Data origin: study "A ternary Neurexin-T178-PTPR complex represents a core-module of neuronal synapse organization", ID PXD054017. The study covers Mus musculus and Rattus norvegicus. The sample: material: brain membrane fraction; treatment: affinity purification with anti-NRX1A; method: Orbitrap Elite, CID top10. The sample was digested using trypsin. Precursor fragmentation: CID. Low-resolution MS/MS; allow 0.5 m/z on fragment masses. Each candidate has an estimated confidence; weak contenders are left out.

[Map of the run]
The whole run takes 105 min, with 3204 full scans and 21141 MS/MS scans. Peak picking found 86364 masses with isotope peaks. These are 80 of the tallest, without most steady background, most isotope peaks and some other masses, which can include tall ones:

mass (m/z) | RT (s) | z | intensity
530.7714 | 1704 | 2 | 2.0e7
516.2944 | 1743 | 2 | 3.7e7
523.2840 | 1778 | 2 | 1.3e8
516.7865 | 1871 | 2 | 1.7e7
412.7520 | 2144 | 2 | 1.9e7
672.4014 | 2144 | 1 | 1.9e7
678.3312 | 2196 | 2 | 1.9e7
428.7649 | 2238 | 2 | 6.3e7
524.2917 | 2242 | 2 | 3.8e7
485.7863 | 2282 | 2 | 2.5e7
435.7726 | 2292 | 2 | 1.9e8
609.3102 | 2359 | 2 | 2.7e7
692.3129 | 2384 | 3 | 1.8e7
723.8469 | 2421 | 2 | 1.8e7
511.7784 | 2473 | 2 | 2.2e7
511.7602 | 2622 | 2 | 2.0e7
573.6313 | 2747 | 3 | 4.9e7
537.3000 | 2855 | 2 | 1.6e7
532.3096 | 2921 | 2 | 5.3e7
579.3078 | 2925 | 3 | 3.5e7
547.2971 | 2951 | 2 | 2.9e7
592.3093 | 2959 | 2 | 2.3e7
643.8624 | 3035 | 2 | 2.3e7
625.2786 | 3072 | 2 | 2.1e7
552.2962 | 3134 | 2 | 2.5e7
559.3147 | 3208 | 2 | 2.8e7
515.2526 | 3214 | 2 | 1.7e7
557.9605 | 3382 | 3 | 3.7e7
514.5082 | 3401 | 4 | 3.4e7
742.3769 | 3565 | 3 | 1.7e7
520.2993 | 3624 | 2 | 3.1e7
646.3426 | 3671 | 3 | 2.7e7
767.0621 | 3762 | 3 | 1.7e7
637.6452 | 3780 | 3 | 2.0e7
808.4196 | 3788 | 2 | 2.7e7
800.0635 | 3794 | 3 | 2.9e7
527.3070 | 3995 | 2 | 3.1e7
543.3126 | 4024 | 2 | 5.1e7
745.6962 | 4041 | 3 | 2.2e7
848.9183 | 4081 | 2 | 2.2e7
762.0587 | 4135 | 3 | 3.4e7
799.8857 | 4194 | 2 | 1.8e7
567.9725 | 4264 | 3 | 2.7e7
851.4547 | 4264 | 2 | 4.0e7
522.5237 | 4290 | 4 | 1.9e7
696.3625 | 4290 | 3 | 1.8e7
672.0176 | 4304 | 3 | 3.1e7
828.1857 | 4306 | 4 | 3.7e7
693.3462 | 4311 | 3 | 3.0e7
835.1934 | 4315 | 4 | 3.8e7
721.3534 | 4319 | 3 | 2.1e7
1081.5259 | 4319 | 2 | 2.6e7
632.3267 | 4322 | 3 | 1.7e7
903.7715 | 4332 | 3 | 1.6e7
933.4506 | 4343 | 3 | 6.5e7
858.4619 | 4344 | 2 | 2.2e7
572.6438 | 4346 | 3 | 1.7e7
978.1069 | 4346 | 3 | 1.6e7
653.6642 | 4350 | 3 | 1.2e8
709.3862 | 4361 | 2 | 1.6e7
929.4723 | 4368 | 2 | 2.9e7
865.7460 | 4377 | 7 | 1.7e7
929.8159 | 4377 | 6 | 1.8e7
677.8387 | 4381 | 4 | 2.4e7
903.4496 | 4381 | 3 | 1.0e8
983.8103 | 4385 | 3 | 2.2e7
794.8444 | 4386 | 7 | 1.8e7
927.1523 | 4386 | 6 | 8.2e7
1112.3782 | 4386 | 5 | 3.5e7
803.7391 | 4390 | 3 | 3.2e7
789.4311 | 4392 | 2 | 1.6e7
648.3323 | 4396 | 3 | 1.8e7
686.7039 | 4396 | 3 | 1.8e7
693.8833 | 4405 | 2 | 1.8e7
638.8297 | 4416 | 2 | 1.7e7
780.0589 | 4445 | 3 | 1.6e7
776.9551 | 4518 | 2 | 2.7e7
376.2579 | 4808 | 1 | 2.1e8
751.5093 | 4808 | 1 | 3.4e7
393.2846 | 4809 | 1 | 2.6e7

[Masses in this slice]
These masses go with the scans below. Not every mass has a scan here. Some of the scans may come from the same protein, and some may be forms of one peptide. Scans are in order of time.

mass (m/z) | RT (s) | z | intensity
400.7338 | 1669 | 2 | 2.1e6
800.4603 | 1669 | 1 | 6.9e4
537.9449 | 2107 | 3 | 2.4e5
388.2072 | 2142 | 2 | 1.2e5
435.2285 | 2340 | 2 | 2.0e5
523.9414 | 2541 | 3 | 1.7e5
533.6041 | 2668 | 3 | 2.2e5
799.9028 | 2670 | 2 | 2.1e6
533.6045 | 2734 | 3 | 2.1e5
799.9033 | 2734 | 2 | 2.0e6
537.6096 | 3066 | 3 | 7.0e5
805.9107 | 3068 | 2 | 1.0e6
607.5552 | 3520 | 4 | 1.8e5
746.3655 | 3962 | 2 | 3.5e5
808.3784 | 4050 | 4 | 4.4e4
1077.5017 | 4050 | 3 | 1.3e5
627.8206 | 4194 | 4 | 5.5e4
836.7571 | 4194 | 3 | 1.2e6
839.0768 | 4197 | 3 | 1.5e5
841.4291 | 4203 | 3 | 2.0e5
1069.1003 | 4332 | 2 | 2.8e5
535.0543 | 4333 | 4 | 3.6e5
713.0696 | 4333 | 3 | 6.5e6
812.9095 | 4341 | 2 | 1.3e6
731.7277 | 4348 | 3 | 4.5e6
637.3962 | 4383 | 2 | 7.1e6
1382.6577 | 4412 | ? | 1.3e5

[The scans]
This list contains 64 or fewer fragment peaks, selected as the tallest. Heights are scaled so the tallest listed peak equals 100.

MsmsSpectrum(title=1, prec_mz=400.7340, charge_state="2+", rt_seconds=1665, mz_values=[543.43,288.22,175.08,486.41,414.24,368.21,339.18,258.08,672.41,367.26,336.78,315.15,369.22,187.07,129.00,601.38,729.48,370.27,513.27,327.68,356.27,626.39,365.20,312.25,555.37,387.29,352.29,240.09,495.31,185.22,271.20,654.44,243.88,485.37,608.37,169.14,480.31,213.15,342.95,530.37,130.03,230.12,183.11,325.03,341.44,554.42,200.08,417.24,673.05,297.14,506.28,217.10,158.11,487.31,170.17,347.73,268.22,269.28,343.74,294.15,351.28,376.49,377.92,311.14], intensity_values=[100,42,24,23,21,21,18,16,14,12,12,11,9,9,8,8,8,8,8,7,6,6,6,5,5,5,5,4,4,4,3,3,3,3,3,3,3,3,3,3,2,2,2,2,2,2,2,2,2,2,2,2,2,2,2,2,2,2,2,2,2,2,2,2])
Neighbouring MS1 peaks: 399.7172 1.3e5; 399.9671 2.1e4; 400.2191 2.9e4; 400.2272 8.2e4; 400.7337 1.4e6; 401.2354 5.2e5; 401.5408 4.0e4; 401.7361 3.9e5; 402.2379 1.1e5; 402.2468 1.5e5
Annotation: y5 543.43, y2 288.22, y1 175.08, y4 486.41, b5 414.24, b3 258.08, y6 672.41, y6++ 336.78, b4 315.15, b2 129.00, y7 729.48, b6 513.27, b7 626.39, y7++ 365.20, y3 387.29, b3-H2O 240.09, b6-H2O 495.31, y2-NH3 271.20, y6-H2O 654.44, b7-H2O 608.37, a3 230.12, b4-H2O 297.14, y4 isotope 487.31
What it could be: {"AGEGVVLR": "99%"}
From: Protein turtle homolog B (Igsf9b, E9PZ19)

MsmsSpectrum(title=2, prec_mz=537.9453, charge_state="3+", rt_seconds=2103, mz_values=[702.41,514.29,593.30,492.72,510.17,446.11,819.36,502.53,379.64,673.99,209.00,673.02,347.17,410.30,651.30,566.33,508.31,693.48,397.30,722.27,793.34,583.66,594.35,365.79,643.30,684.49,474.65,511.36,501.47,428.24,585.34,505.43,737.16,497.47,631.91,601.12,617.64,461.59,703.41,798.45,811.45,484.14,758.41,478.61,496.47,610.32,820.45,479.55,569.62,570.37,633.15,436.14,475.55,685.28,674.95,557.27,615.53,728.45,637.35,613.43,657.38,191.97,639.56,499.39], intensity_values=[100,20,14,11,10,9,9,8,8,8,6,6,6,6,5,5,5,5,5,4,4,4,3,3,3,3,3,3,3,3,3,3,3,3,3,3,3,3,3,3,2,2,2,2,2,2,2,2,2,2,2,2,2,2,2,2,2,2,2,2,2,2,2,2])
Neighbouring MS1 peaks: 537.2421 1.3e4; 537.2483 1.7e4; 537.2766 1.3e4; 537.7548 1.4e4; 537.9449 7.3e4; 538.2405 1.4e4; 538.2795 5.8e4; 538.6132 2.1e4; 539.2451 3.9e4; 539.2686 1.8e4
Annotation: y12++ 702.41, y13+++ 514.29, y5 593.30, b9++ 510.17, y4 or b8++ 446.11, y7 819.36, b2 209.00, y3 347.17, y7++ 410.30, y6 722.27, b7 793.34, y5 isotope 594.35, y8++ 474.65, y4-H2O 428.24, y7 isotope 820.45
What it could be: {"AHGLREEPEFVTAR": "99%"}
From: Protein turtle homolog B (Igsf9b, E9PZ19)

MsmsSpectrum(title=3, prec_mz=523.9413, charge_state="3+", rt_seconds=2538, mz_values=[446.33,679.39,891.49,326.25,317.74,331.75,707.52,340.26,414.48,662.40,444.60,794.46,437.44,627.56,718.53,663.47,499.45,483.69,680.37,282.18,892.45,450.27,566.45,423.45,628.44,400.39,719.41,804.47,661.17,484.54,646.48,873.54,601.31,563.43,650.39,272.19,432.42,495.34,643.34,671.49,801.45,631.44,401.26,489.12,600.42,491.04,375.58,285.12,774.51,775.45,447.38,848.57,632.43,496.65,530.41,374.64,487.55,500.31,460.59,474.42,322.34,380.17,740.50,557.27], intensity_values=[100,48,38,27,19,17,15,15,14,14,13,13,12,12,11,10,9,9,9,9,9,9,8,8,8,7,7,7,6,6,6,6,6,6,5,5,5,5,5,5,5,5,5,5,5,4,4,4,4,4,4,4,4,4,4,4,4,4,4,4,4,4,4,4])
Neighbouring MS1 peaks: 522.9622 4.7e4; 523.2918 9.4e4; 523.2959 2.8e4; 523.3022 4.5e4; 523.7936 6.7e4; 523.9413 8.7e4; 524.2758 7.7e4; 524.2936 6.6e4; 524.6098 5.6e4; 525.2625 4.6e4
Annotation: y8++ 446.33, b6 679.39, y8 891.49, y6 707.52, b6++ 340.26, b6-NH3 662.40, y7 794.46, b6 isotope 680.37, y4++ 282.18, y8 isotope 892.45, y3 450.27, b5 566.45, y4 563.43, y5 650.39
What it could be: {"[Formyl]-SKHNALPSGSLQFR": "55%", "SK[Formyl]HNALPSGSLQFR": "25%", "S[Formyl]KHNALPSGSLQFR": "5%"}
Localization is not certain.
From: Protein turtle homolog B (Igsf9b, E9PZ19)

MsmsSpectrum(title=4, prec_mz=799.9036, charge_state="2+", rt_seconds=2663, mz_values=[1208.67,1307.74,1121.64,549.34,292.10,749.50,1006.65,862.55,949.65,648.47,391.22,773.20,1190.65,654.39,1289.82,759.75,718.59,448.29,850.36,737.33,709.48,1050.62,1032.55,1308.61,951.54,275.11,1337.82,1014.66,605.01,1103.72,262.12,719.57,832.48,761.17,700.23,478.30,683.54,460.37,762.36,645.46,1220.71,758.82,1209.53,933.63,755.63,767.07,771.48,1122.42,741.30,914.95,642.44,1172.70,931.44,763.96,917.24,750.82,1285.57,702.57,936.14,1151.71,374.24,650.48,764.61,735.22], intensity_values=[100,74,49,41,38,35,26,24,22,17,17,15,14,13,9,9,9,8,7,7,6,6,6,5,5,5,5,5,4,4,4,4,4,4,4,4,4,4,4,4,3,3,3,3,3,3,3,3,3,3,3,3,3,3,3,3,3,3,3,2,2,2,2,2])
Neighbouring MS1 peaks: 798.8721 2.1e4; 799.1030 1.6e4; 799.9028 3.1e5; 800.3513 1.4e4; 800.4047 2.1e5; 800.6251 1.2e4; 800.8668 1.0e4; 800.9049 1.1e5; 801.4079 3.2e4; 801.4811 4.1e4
Annotation: y12 1208.67, y13 1307.74, y11 1121.64, y5 549.34, b2 292.10, y7 749.50, y10 1006.65, y8 862.55, y9 949.65, y6 648.47, b3 391.22, y12-H2O 1190.65, y13++ 654.39, y13-H2O 1289.82, y14++ 718.59, y4 448.29, b8 850.36, b7 737.33, b10 1050.62, b10-H2O 1032.55, y13 isotope 1308.61, b9 951.54, b2-NH3 275.11, b13 1337.82, y12++ 605.01, y11-H2O 1103.72, y2 262.12, b8-H2O 832.48, b4 478.30, b4-H2O 460.37, b12-H2O 1220.71, y12 isotope 1209.53, b9-H2O 933.63, b11 1151.71, b3-NH3 374.24
What it could be: {"YQVSDGSLTVTSVSR": "99%"}
From: Protein turtle homolog B (Igsf9b, E9PZ19)

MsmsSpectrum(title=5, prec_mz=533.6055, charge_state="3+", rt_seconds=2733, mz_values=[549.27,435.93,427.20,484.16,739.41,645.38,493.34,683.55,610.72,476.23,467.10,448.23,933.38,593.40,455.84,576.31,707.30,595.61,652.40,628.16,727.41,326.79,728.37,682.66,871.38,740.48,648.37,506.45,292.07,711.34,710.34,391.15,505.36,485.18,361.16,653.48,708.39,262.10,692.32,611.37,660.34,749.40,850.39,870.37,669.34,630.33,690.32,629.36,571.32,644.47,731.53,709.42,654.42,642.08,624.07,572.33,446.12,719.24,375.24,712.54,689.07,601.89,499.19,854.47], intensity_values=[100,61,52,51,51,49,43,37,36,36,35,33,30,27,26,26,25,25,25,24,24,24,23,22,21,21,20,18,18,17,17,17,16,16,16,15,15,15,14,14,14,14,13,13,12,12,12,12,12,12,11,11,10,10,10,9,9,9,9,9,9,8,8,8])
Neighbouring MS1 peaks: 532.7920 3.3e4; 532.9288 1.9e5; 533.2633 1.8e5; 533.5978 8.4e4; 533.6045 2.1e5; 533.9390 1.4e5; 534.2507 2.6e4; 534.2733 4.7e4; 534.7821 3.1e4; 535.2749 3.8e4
The same neutral mass as scan 4, in a different charge state. Shared peaks include that scan's b2, b3, b8, y2, y4, y5, y6 and y7.
Annotation: y5 549.27, b12-H2O++ 610.72, b9++ 476.23, y4 448.23, b11++ or b5-NH3 576.31, y6 648.37, b2 292.07, b3 391.15, y3 361.16, y2 262.10, y7 749.40, b8 850.39, b13++ 669.34, y6-H2O 630.33, y7++ 375.24
What it could be: {"YQVSDGSLTVTSVSR": "99%"}
From: Protein turtle homolog B (Igsf9b, E9PZ19)

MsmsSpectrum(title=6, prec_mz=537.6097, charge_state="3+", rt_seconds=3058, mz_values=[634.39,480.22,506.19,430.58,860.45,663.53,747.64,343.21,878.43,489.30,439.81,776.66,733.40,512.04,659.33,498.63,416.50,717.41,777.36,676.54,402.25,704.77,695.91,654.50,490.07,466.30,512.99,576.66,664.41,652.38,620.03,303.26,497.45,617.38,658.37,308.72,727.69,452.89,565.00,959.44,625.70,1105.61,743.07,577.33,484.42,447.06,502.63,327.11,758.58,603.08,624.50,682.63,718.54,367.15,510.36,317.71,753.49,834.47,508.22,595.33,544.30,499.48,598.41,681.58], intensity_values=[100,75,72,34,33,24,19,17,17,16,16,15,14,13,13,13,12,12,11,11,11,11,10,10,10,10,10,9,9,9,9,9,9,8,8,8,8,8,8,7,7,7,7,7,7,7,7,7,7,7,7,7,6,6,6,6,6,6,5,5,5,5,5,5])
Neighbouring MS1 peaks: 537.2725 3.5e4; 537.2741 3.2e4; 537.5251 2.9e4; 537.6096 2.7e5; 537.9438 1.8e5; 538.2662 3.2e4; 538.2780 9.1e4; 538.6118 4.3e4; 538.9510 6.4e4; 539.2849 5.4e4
Annotation: y5 634.39, b10-H2O++ 480.22, y4 506.19, b9-H2O++ 430.58, b9-H2O 860.45, y3 or b4 343.21, b9 878.43, b10++ or y4-NH3 489.30, b9++ 439.81, y6 733.40, b8 777.36, a5 402.25, y5-NH3 617.38, b10-H2O 959.44, b11 1105.61, y5++ 317.71, y14-H2O++ 753.49, y7 834.47, b11-H2O++ 544.30
What it could be: {"SPSASAYLTVQYPAR": "99%"}
From: Protein turtle homolog B (Igsf9b, E9PZ19)

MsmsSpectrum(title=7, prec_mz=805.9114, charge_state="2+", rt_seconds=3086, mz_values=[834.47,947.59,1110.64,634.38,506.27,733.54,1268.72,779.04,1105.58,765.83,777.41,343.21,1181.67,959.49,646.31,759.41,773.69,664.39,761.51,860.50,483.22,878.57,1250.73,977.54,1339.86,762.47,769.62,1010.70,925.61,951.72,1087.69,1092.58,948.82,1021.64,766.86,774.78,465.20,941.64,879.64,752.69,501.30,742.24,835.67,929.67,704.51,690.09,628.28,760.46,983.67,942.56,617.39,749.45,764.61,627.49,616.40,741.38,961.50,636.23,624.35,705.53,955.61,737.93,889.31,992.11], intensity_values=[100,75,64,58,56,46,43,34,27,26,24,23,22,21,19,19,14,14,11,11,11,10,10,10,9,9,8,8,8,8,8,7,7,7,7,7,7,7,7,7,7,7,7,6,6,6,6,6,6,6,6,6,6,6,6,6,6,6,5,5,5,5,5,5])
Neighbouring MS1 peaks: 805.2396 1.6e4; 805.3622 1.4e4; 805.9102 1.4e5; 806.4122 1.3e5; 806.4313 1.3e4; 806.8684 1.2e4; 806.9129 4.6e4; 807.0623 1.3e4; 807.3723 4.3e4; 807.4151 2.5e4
The same neutral mass as scan 6, at another charge and at about the same time. Shared peaks include scan 6's b8, b9, b11, y4, y5, y6 and y7.
Annotation: y7 834.47, y8 947.59, y9 1110.64, y5 634.38, y4 506.27, y6 733.54, y11 1268.72, b11 1105.58, b8 777.41, y3 or b4 343.21, y10 1181.67, b10-H2O 959.49, b7-H2O 646.31, b8-H2O 759.41, b7 664.39, b9-H2O 860.50, b6-H2O 483.22, b9 878.57, y11-H2O or b12-H2O 1250.73, b10 977.54, y12 1339.86, y9-H2O 1092.58, b9 isotope 879.64, b6 501.30, y7 isotope 835.67, y8-H2O 929.67, b8-H2O isotope 760.46, y5-NH3 617.39, a8 749.45, y5-H2O 616.40
What it could be: {"SPSASAYLTVQYPAR": "99%"}
From: Protein turtle homolog B (Igsf9b, E9PZ19)

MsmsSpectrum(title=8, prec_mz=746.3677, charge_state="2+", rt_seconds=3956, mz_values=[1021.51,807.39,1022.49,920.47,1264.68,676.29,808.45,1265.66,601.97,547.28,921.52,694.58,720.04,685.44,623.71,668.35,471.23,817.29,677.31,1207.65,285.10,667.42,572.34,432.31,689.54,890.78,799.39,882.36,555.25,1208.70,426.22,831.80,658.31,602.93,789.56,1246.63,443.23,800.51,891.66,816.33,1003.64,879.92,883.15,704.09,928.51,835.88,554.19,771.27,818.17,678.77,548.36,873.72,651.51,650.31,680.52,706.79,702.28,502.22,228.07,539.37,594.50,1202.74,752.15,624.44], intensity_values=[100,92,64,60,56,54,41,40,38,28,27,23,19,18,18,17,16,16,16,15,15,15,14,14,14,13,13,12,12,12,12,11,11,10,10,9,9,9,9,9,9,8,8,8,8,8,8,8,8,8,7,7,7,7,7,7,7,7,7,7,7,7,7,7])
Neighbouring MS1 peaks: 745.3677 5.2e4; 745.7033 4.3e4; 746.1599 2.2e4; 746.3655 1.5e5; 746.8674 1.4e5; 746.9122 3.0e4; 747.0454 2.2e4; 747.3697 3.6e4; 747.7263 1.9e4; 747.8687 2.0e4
Annotation: y9 1021.51, y7 807.39, y9 isotope 1022.49, y8 920.47, y11 1264.68, y6 676.29, y7 isotope 808.45, y11 isotope 1265.66, y5 547.28, y8 isotope 921.52, b6 685.44, b6-NH3 668.35, b4 471.23, y6 isotope 677.31, y10 1207.65, b3 285.10, b6-H2O 667.42, b5 572.34, y4 432.31, y12++ 689.54, b7-NH3 799.39, b5-NH3 555.25, y10 isotope 1208.70, y6-H2O 658.31, y11-H2O 1246.63, a4 443.23, b7 816.33, b8-NH3 928.51, b5-H2O 554.19, y5 isotope 548.36, y12-H2O++ 680.52, y9-H2O++ 502.22, b2 228.07
What it could be: {"NLGWTLMEDGSIR": "99%"}
From: Protein turtle homolog B (Igsf9b, E9PZ19)

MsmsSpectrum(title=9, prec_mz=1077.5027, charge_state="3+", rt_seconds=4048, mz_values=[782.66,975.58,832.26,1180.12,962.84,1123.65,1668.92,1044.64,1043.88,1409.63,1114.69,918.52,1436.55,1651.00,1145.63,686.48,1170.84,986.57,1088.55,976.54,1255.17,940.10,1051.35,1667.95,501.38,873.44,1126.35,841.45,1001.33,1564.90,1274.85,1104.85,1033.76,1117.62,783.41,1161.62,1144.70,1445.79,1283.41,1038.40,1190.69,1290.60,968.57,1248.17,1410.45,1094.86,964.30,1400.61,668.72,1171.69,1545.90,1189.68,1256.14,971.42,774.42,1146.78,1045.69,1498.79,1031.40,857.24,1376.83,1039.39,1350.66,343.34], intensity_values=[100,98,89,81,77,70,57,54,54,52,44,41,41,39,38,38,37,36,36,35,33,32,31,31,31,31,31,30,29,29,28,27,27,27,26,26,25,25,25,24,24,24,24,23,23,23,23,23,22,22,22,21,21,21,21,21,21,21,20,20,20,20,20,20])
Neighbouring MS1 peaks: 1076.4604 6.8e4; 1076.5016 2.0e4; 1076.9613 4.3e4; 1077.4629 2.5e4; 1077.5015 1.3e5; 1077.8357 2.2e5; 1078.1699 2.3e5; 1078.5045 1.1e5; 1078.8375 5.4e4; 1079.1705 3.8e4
Annotation: y15++ 782.66, y10 975.58, y16++ 832.26, y18++ 962.84, y19++ 1043.88, b26++ 1409.63, y9 918.52, y7 686.48, b9 986.57, y11 1088.55, y10 isotope 976.54, b15 1667.95, y5 501.38, b8 873.44, b11 1144.70, b9-H2O 968.57, y20++ 1094.86, y12 1189.68, a7 774.42, y3 343.34
What it could be: {"IEEATEEALGTYTC[Carbamidomethyl]VPYNTLGTMGQSAPAR": "90%"}
From: Protein turtle homolog B (Igsf9b, E9PZ19)

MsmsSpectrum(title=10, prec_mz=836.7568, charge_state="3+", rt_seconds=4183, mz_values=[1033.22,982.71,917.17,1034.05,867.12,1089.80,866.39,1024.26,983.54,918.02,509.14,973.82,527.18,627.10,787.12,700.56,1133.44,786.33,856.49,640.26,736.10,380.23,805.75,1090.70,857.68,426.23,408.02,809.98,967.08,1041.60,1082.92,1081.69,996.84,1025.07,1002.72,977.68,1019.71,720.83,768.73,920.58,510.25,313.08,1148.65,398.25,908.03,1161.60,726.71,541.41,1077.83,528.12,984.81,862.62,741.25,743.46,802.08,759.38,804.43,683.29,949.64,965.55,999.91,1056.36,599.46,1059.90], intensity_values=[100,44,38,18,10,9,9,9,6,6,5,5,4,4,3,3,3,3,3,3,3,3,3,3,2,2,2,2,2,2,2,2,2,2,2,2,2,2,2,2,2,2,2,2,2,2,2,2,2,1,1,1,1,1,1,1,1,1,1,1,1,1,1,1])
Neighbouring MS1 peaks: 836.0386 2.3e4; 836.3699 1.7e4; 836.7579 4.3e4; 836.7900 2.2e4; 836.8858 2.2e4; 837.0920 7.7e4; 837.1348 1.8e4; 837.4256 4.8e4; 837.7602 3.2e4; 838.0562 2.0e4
Annotation: y18++ 1033.22, y17++ 982.71, y16++ 917.17, y19++ 1089.80, y15++ or b17-H2O++ 866.39, y18-H2O++ 1024.26, b6-H2O 527.18, y11++ 627.10, y12++ 700.56, y20++ 1133.44, y14++ 786.33, y7 856.49, y13++ 736.10, y6++ 380.23, b5-H2O 426.23, b6-H2O isotope 528.12
What it could be: {"EGGSITMTC[Carbamidomethyl]TAFGNPKPIVTWLK": "99%"}
From: Protein turtle homolog B (Igsf9b, E9PZ19)

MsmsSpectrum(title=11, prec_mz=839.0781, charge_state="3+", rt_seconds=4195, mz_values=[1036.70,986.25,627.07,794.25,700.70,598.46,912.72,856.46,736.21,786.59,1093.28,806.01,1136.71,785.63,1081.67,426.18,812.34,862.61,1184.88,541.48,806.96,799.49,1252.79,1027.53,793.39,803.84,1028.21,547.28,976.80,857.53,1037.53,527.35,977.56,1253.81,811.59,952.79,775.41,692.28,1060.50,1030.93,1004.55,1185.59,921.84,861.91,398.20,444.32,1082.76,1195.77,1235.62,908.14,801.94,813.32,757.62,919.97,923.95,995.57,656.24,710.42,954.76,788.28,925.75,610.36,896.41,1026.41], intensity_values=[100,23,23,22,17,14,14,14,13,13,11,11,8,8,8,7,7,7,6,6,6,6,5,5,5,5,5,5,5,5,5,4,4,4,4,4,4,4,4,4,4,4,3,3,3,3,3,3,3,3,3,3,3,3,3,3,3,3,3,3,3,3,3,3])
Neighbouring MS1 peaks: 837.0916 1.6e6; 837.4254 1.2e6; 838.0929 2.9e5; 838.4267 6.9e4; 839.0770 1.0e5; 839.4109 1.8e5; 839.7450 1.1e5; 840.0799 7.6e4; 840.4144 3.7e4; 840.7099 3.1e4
Compared with scan 10, the neutral mass is about 6.96 Da heavier. The peaks in common include scan 10's y7, y11++, y12++, y13++ and y14++. Shifted by that mass, divided by the ion's charge: that scan's y17++ to 986.25, y18++ to 1036.70, y19++ to 1093.28, y20++ to 1136.71.
Annotation: y18++ 1036.70, y17++ 986.25, y11++ 627.07, y12++ 700.70, y10++ 598.46, y16++ 912.72, y7 856.46, y13++ 736.21, y14++ 786.59, y19++ 1093.28, y20++ 1136.71, y9 1081.67, b5-H2O 426.18, y11 1252.79, b8 793.39, y4 547.28, y7 isotope 857.53, y11 isotope 1253.81, b7 692.28, b5 444.32, y9 isotope 1082.76, y10 1195.77
What it could be: {"EGGSITM[Oxidation]TC[Trioxidation]TAFGNPKPIVTWLK": "85%", "something else": "15%"}
From: Protein turtle homolog B (Igsf9b, E9PZ19)

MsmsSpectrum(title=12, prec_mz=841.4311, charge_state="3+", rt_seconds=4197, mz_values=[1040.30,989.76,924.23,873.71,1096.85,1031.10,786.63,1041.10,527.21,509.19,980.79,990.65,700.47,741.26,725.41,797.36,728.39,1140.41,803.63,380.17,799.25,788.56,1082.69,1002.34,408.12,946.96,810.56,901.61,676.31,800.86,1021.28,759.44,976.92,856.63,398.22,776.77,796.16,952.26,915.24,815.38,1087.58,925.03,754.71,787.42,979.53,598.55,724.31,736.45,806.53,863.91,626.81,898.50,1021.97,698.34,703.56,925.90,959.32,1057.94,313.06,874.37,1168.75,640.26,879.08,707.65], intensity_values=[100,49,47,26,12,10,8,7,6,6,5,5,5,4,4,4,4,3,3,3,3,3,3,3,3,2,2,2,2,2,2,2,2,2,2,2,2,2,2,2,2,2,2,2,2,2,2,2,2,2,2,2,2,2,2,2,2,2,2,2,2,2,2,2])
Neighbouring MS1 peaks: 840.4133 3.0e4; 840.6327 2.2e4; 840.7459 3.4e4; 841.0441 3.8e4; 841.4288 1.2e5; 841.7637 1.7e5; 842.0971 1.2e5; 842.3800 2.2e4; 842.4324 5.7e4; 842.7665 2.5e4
Compared with scan 10, this peptide measures about 14.02 Da heavier. Recurring here: that scan's y7, y12++ and y14++. Moved by the same mass, divided by the ion's charge: scan 10's y16++ to 924.23, y17++ to 989.76, y18++ to 1040.30, y19++ to 1096.85, y20++ to 1140.41.
Annotation: y18++ 1040.30, y17++ 989.76, y16++ 924.23, y15++ 873.71, y19++ 1096.85, y18-H2O++ 1031.10, y14++ 786.63, b6-H2O 527.21, y12++ 700.47, y20++ 1140.41, b7 676.31, y6 759.44, y7 856.63
What it could be: {"EGGSITMTC[Propionamide]TAFGNPKPIVTWLK": "70%", "something else": "30%"}
From: Protein turtle homolog B (Igsf9b, E9PZ19), if the peptide is right

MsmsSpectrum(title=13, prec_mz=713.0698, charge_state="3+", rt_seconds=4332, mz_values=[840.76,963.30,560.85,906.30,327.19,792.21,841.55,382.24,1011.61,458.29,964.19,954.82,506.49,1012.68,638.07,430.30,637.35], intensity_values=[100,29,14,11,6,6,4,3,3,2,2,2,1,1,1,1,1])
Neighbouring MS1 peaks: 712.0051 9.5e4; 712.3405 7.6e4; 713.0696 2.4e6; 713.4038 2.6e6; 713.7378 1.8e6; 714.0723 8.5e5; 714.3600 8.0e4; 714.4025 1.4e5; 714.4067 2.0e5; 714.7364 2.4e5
Annotation: y15++ 840.76, y17++ 963.30, y15+++ 560.85, y16++ 906.30, b3 327.19, y14++ 792.21, y9 1011.61, b4 458.29, y9 isotope 1012.68
What it could be: {"VLNMPPVIYVPVGIHGYIR": "90%"}
From: Protein turtle homolog B (Igsf9b, E9PZ19)

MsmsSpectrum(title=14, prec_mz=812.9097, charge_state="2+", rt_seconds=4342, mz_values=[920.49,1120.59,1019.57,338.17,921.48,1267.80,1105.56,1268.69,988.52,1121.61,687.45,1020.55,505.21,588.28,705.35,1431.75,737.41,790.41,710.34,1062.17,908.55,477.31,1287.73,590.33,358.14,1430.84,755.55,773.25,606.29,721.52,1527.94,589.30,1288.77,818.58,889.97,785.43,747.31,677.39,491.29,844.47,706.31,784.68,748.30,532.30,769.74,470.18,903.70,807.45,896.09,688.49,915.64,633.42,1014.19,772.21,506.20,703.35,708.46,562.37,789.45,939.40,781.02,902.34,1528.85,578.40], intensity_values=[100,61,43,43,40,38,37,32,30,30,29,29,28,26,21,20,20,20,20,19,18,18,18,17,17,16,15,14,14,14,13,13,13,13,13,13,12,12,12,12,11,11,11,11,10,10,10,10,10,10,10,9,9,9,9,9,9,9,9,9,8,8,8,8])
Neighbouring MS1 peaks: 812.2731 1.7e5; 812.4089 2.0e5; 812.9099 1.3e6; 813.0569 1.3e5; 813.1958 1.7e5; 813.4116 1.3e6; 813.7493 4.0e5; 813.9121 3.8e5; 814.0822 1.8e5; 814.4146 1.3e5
Annotation: y7 920.49, y9 1120.59, y8 1019.57, y2 338.17, y7 isotope 921.48, y10 1267.80, y10 isotope 1268.69, y9 isotope 1121.61, b6-H2O 687.45, y8 isotope 1020.55, b4 505.21, b5-H2O 588.28, b6 705.35, y6-NH3 or a7 790.41, y5 710.34, a4 477.31, b11 1287.73, b3 358.14, y11 1430.84, b5 606.29, b5-H2O isotope 589.30, b11 isotope 1288.77, b7 818.58, a6 677.39, b6 isotope 706.31, y6 807.45, b6-H2O isotope 688.49, b8 915.64, b4 isotope 506.20, a5 578.40
What it could be: {"PPYFTVLPGWEYR": "99%"}
From: Protein turtle homolog B (Igsf9b, E9PZ19)

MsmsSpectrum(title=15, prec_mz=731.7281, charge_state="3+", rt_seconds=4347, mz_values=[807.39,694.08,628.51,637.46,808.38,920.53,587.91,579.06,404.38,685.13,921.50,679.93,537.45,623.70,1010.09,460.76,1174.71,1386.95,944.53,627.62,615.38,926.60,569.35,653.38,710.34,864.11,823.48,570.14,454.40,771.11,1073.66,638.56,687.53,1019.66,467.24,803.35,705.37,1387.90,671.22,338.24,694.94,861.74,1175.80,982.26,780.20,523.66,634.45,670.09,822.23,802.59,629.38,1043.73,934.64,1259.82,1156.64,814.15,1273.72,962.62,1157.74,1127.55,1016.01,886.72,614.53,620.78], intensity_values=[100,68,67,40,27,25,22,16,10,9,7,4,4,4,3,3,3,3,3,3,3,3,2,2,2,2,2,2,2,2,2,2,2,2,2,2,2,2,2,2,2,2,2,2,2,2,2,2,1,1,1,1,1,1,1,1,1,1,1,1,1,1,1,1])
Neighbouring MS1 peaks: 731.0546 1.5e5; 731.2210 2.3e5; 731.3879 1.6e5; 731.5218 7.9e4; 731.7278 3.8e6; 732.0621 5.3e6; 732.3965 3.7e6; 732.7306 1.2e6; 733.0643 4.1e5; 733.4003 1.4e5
Against scan 14, the neutral mass is about 568.36 Da heavier. Shared peaks include scan 14's y5, y6 and y7. Shifted by that mass: scan 14's b3 to 926.60 (b8 here), b4 to 1073.66 (b9 here), b5 to 1174.71 (b10 here), b7 to 1386.95 (b12 here).
Annotation: y6 807.39, b12++ 694.08, b11-H2O++ 628.51, b11++ 637.46, y6 isotope 808.38, y7 920.53, b10++ 587.91, b10-H2O++ 579.06, y6++ 404.38, b12-H2O++ 685.13, y7 isotope 921.50, b9++ 537.45, y15+++ 623.70, b17++ 1010.09, y7++ 460.76, b10 1174.71, b12 1386.95, b8 926.60, b5 569.35, y4 653.38, y5 710.34, b15++ 864.11, b4 454.40, b14++ 771.11, b9 1073.66, b12 isotope 1387.90, b10 isotope 1175.80
What it could be: {"LVLKDPPYFTVLPGWEYR": "99%"}
From: Protein turtle homolog B (Igsf9b, E9PZ19)

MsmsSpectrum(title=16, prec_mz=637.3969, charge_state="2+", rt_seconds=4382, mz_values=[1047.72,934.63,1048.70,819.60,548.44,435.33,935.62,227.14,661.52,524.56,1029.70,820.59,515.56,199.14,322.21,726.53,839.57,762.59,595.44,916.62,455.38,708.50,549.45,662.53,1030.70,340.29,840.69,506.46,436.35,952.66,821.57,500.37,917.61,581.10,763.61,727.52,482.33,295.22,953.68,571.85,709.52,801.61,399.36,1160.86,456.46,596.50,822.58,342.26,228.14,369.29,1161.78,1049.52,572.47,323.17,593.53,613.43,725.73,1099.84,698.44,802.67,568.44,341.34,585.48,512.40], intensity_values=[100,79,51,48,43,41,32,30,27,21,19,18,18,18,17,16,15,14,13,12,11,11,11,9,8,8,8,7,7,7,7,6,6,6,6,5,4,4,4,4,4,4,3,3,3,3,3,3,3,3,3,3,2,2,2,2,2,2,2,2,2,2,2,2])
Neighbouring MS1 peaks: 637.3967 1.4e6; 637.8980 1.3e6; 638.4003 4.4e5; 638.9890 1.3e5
Annotation: y9 1047.72, y8 934.63, y9 isotope 1048.70, y7 819.60, y4 548.44, y3 435.33, y8 isotope 935.62, b2 227.14, y5 661.52, y9++ 524.56, y9-H2O 1029.70, y7 isotope 820.59, y9-H2O++ 515.56, a2 199.14, y2 322.21, b7 726.53, b8 839.57, y6 762.59, b6-H2O 595.44, y8-H2O 916.62, b4 455.38, b7-H2O 708.50, y4 isotope 549.45, y5 isotope 662.53, b3 340.29, b8 isotope 840.69, y3 isotope 436.35, b9 952.66, y10++ 581.10, y6 isotope 763.61, b7 isotope 727.52, b9 isotope 953.68, y7-H2O 801.61, y10 1160.86, b4 isotope 456.46, b6-H2O isotope 596.50, y10 isotope 1161.78, b6 613.43, b10 1099.84, y7-H2O isotope 802.67, b5 512.40
What it could be: {"ILIDGTLIIFR": "99%"}
From: Protein turtle homolog B (Igsf9b, E9PZ19)

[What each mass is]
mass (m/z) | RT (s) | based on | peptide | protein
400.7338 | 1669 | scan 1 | AGEGVVLR | Igsf9b
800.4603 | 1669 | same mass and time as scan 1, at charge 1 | AGEGVVLR | Igsf9b
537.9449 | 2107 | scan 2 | AHGLREEPEFVTAR | Igsf9b
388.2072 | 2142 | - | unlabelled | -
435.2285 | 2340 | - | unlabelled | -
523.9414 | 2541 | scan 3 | [Formyl]-SKHNALPSGSLQFR (site uncertain) | Igsf9b
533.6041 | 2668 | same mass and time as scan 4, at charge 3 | YQVSDGSLTVTSVSR | Igsf9b
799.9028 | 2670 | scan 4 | YQVSDGSLTVTSVSR | Igsf9b
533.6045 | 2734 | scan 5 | YQVSDGSLTVTSVSR | Igsf9b
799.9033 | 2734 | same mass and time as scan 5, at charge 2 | YQVSDGSLTVTSVSR | Igsf9b
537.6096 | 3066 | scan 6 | SPSASAYLTVQYPAR | Igsf9b
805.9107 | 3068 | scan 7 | SPSASAYLTVQYPAR | Igsf9b
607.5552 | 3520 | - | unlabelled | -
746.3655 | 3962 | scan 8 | NLGWTLMEDGSIR | Igsf9b
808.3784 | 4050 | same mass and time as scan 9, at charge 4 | IEEATEEALGTYTC[Carbamidomethyl]VPYNTLGTMGQSAPAR | Igsf9b
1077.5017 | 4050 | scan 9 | IEEATEEALGTYTC[Carbamidomethyl]VPYNTLGTMGQSAPAR | Igsf9b
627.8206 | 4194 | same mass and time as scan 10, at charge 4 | EGGSITMTC[Carbamidomethyl]TAFGNPKPIVTWLK | Igsf9b
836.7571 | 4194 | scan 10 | EGGSITMTC[Carbamidomethyl]TAFGNPKPIVTWLK | Igsf9b
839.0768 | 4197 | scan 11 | EGGSITM[Oxidation]TC[Trioxidation]TAFGNPKPIVTWLK | Igsf9b
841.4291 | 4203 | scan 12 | EGGSITMTC[Propionamide]TAFGNPKPIVTWLK (uncertain) | Igsf9b, if the peptide is right
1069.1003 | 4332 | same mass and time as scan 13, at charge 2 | VLNMPPVIYVPVGIHGYIR | Igsf9b
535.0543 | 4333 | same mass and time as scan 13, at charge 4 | VLNMPPVIYVPVGIHGYIR | Igsf9b
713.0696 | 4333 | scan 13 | VLNMPPVIYVPVGIHGYIR | Igsf9b
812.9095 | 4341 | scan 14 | PPYFTVLPGWEYR | Igsf9b
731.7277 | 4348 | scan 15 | LVLKDPPYFTVLPGWEYR | Igsf9b
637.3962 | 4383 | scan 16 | ILIDGTLIIFR | Igsf9b
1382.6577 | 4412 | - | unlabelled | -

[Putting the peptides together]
- Scans 1, 2, 3, 4, 5, 6, 7, 8, 9, 10, 11, 13, 14, 15 and 16: 12 peptides of Protein turtle homolog B (Igsf9b, E9PZ19). These scans cover residues 23-44, 153-175, 186-200, 282-292, 312-345, 371-431 and 463-476 of its 1328 residues. Scan 12 may belong here too.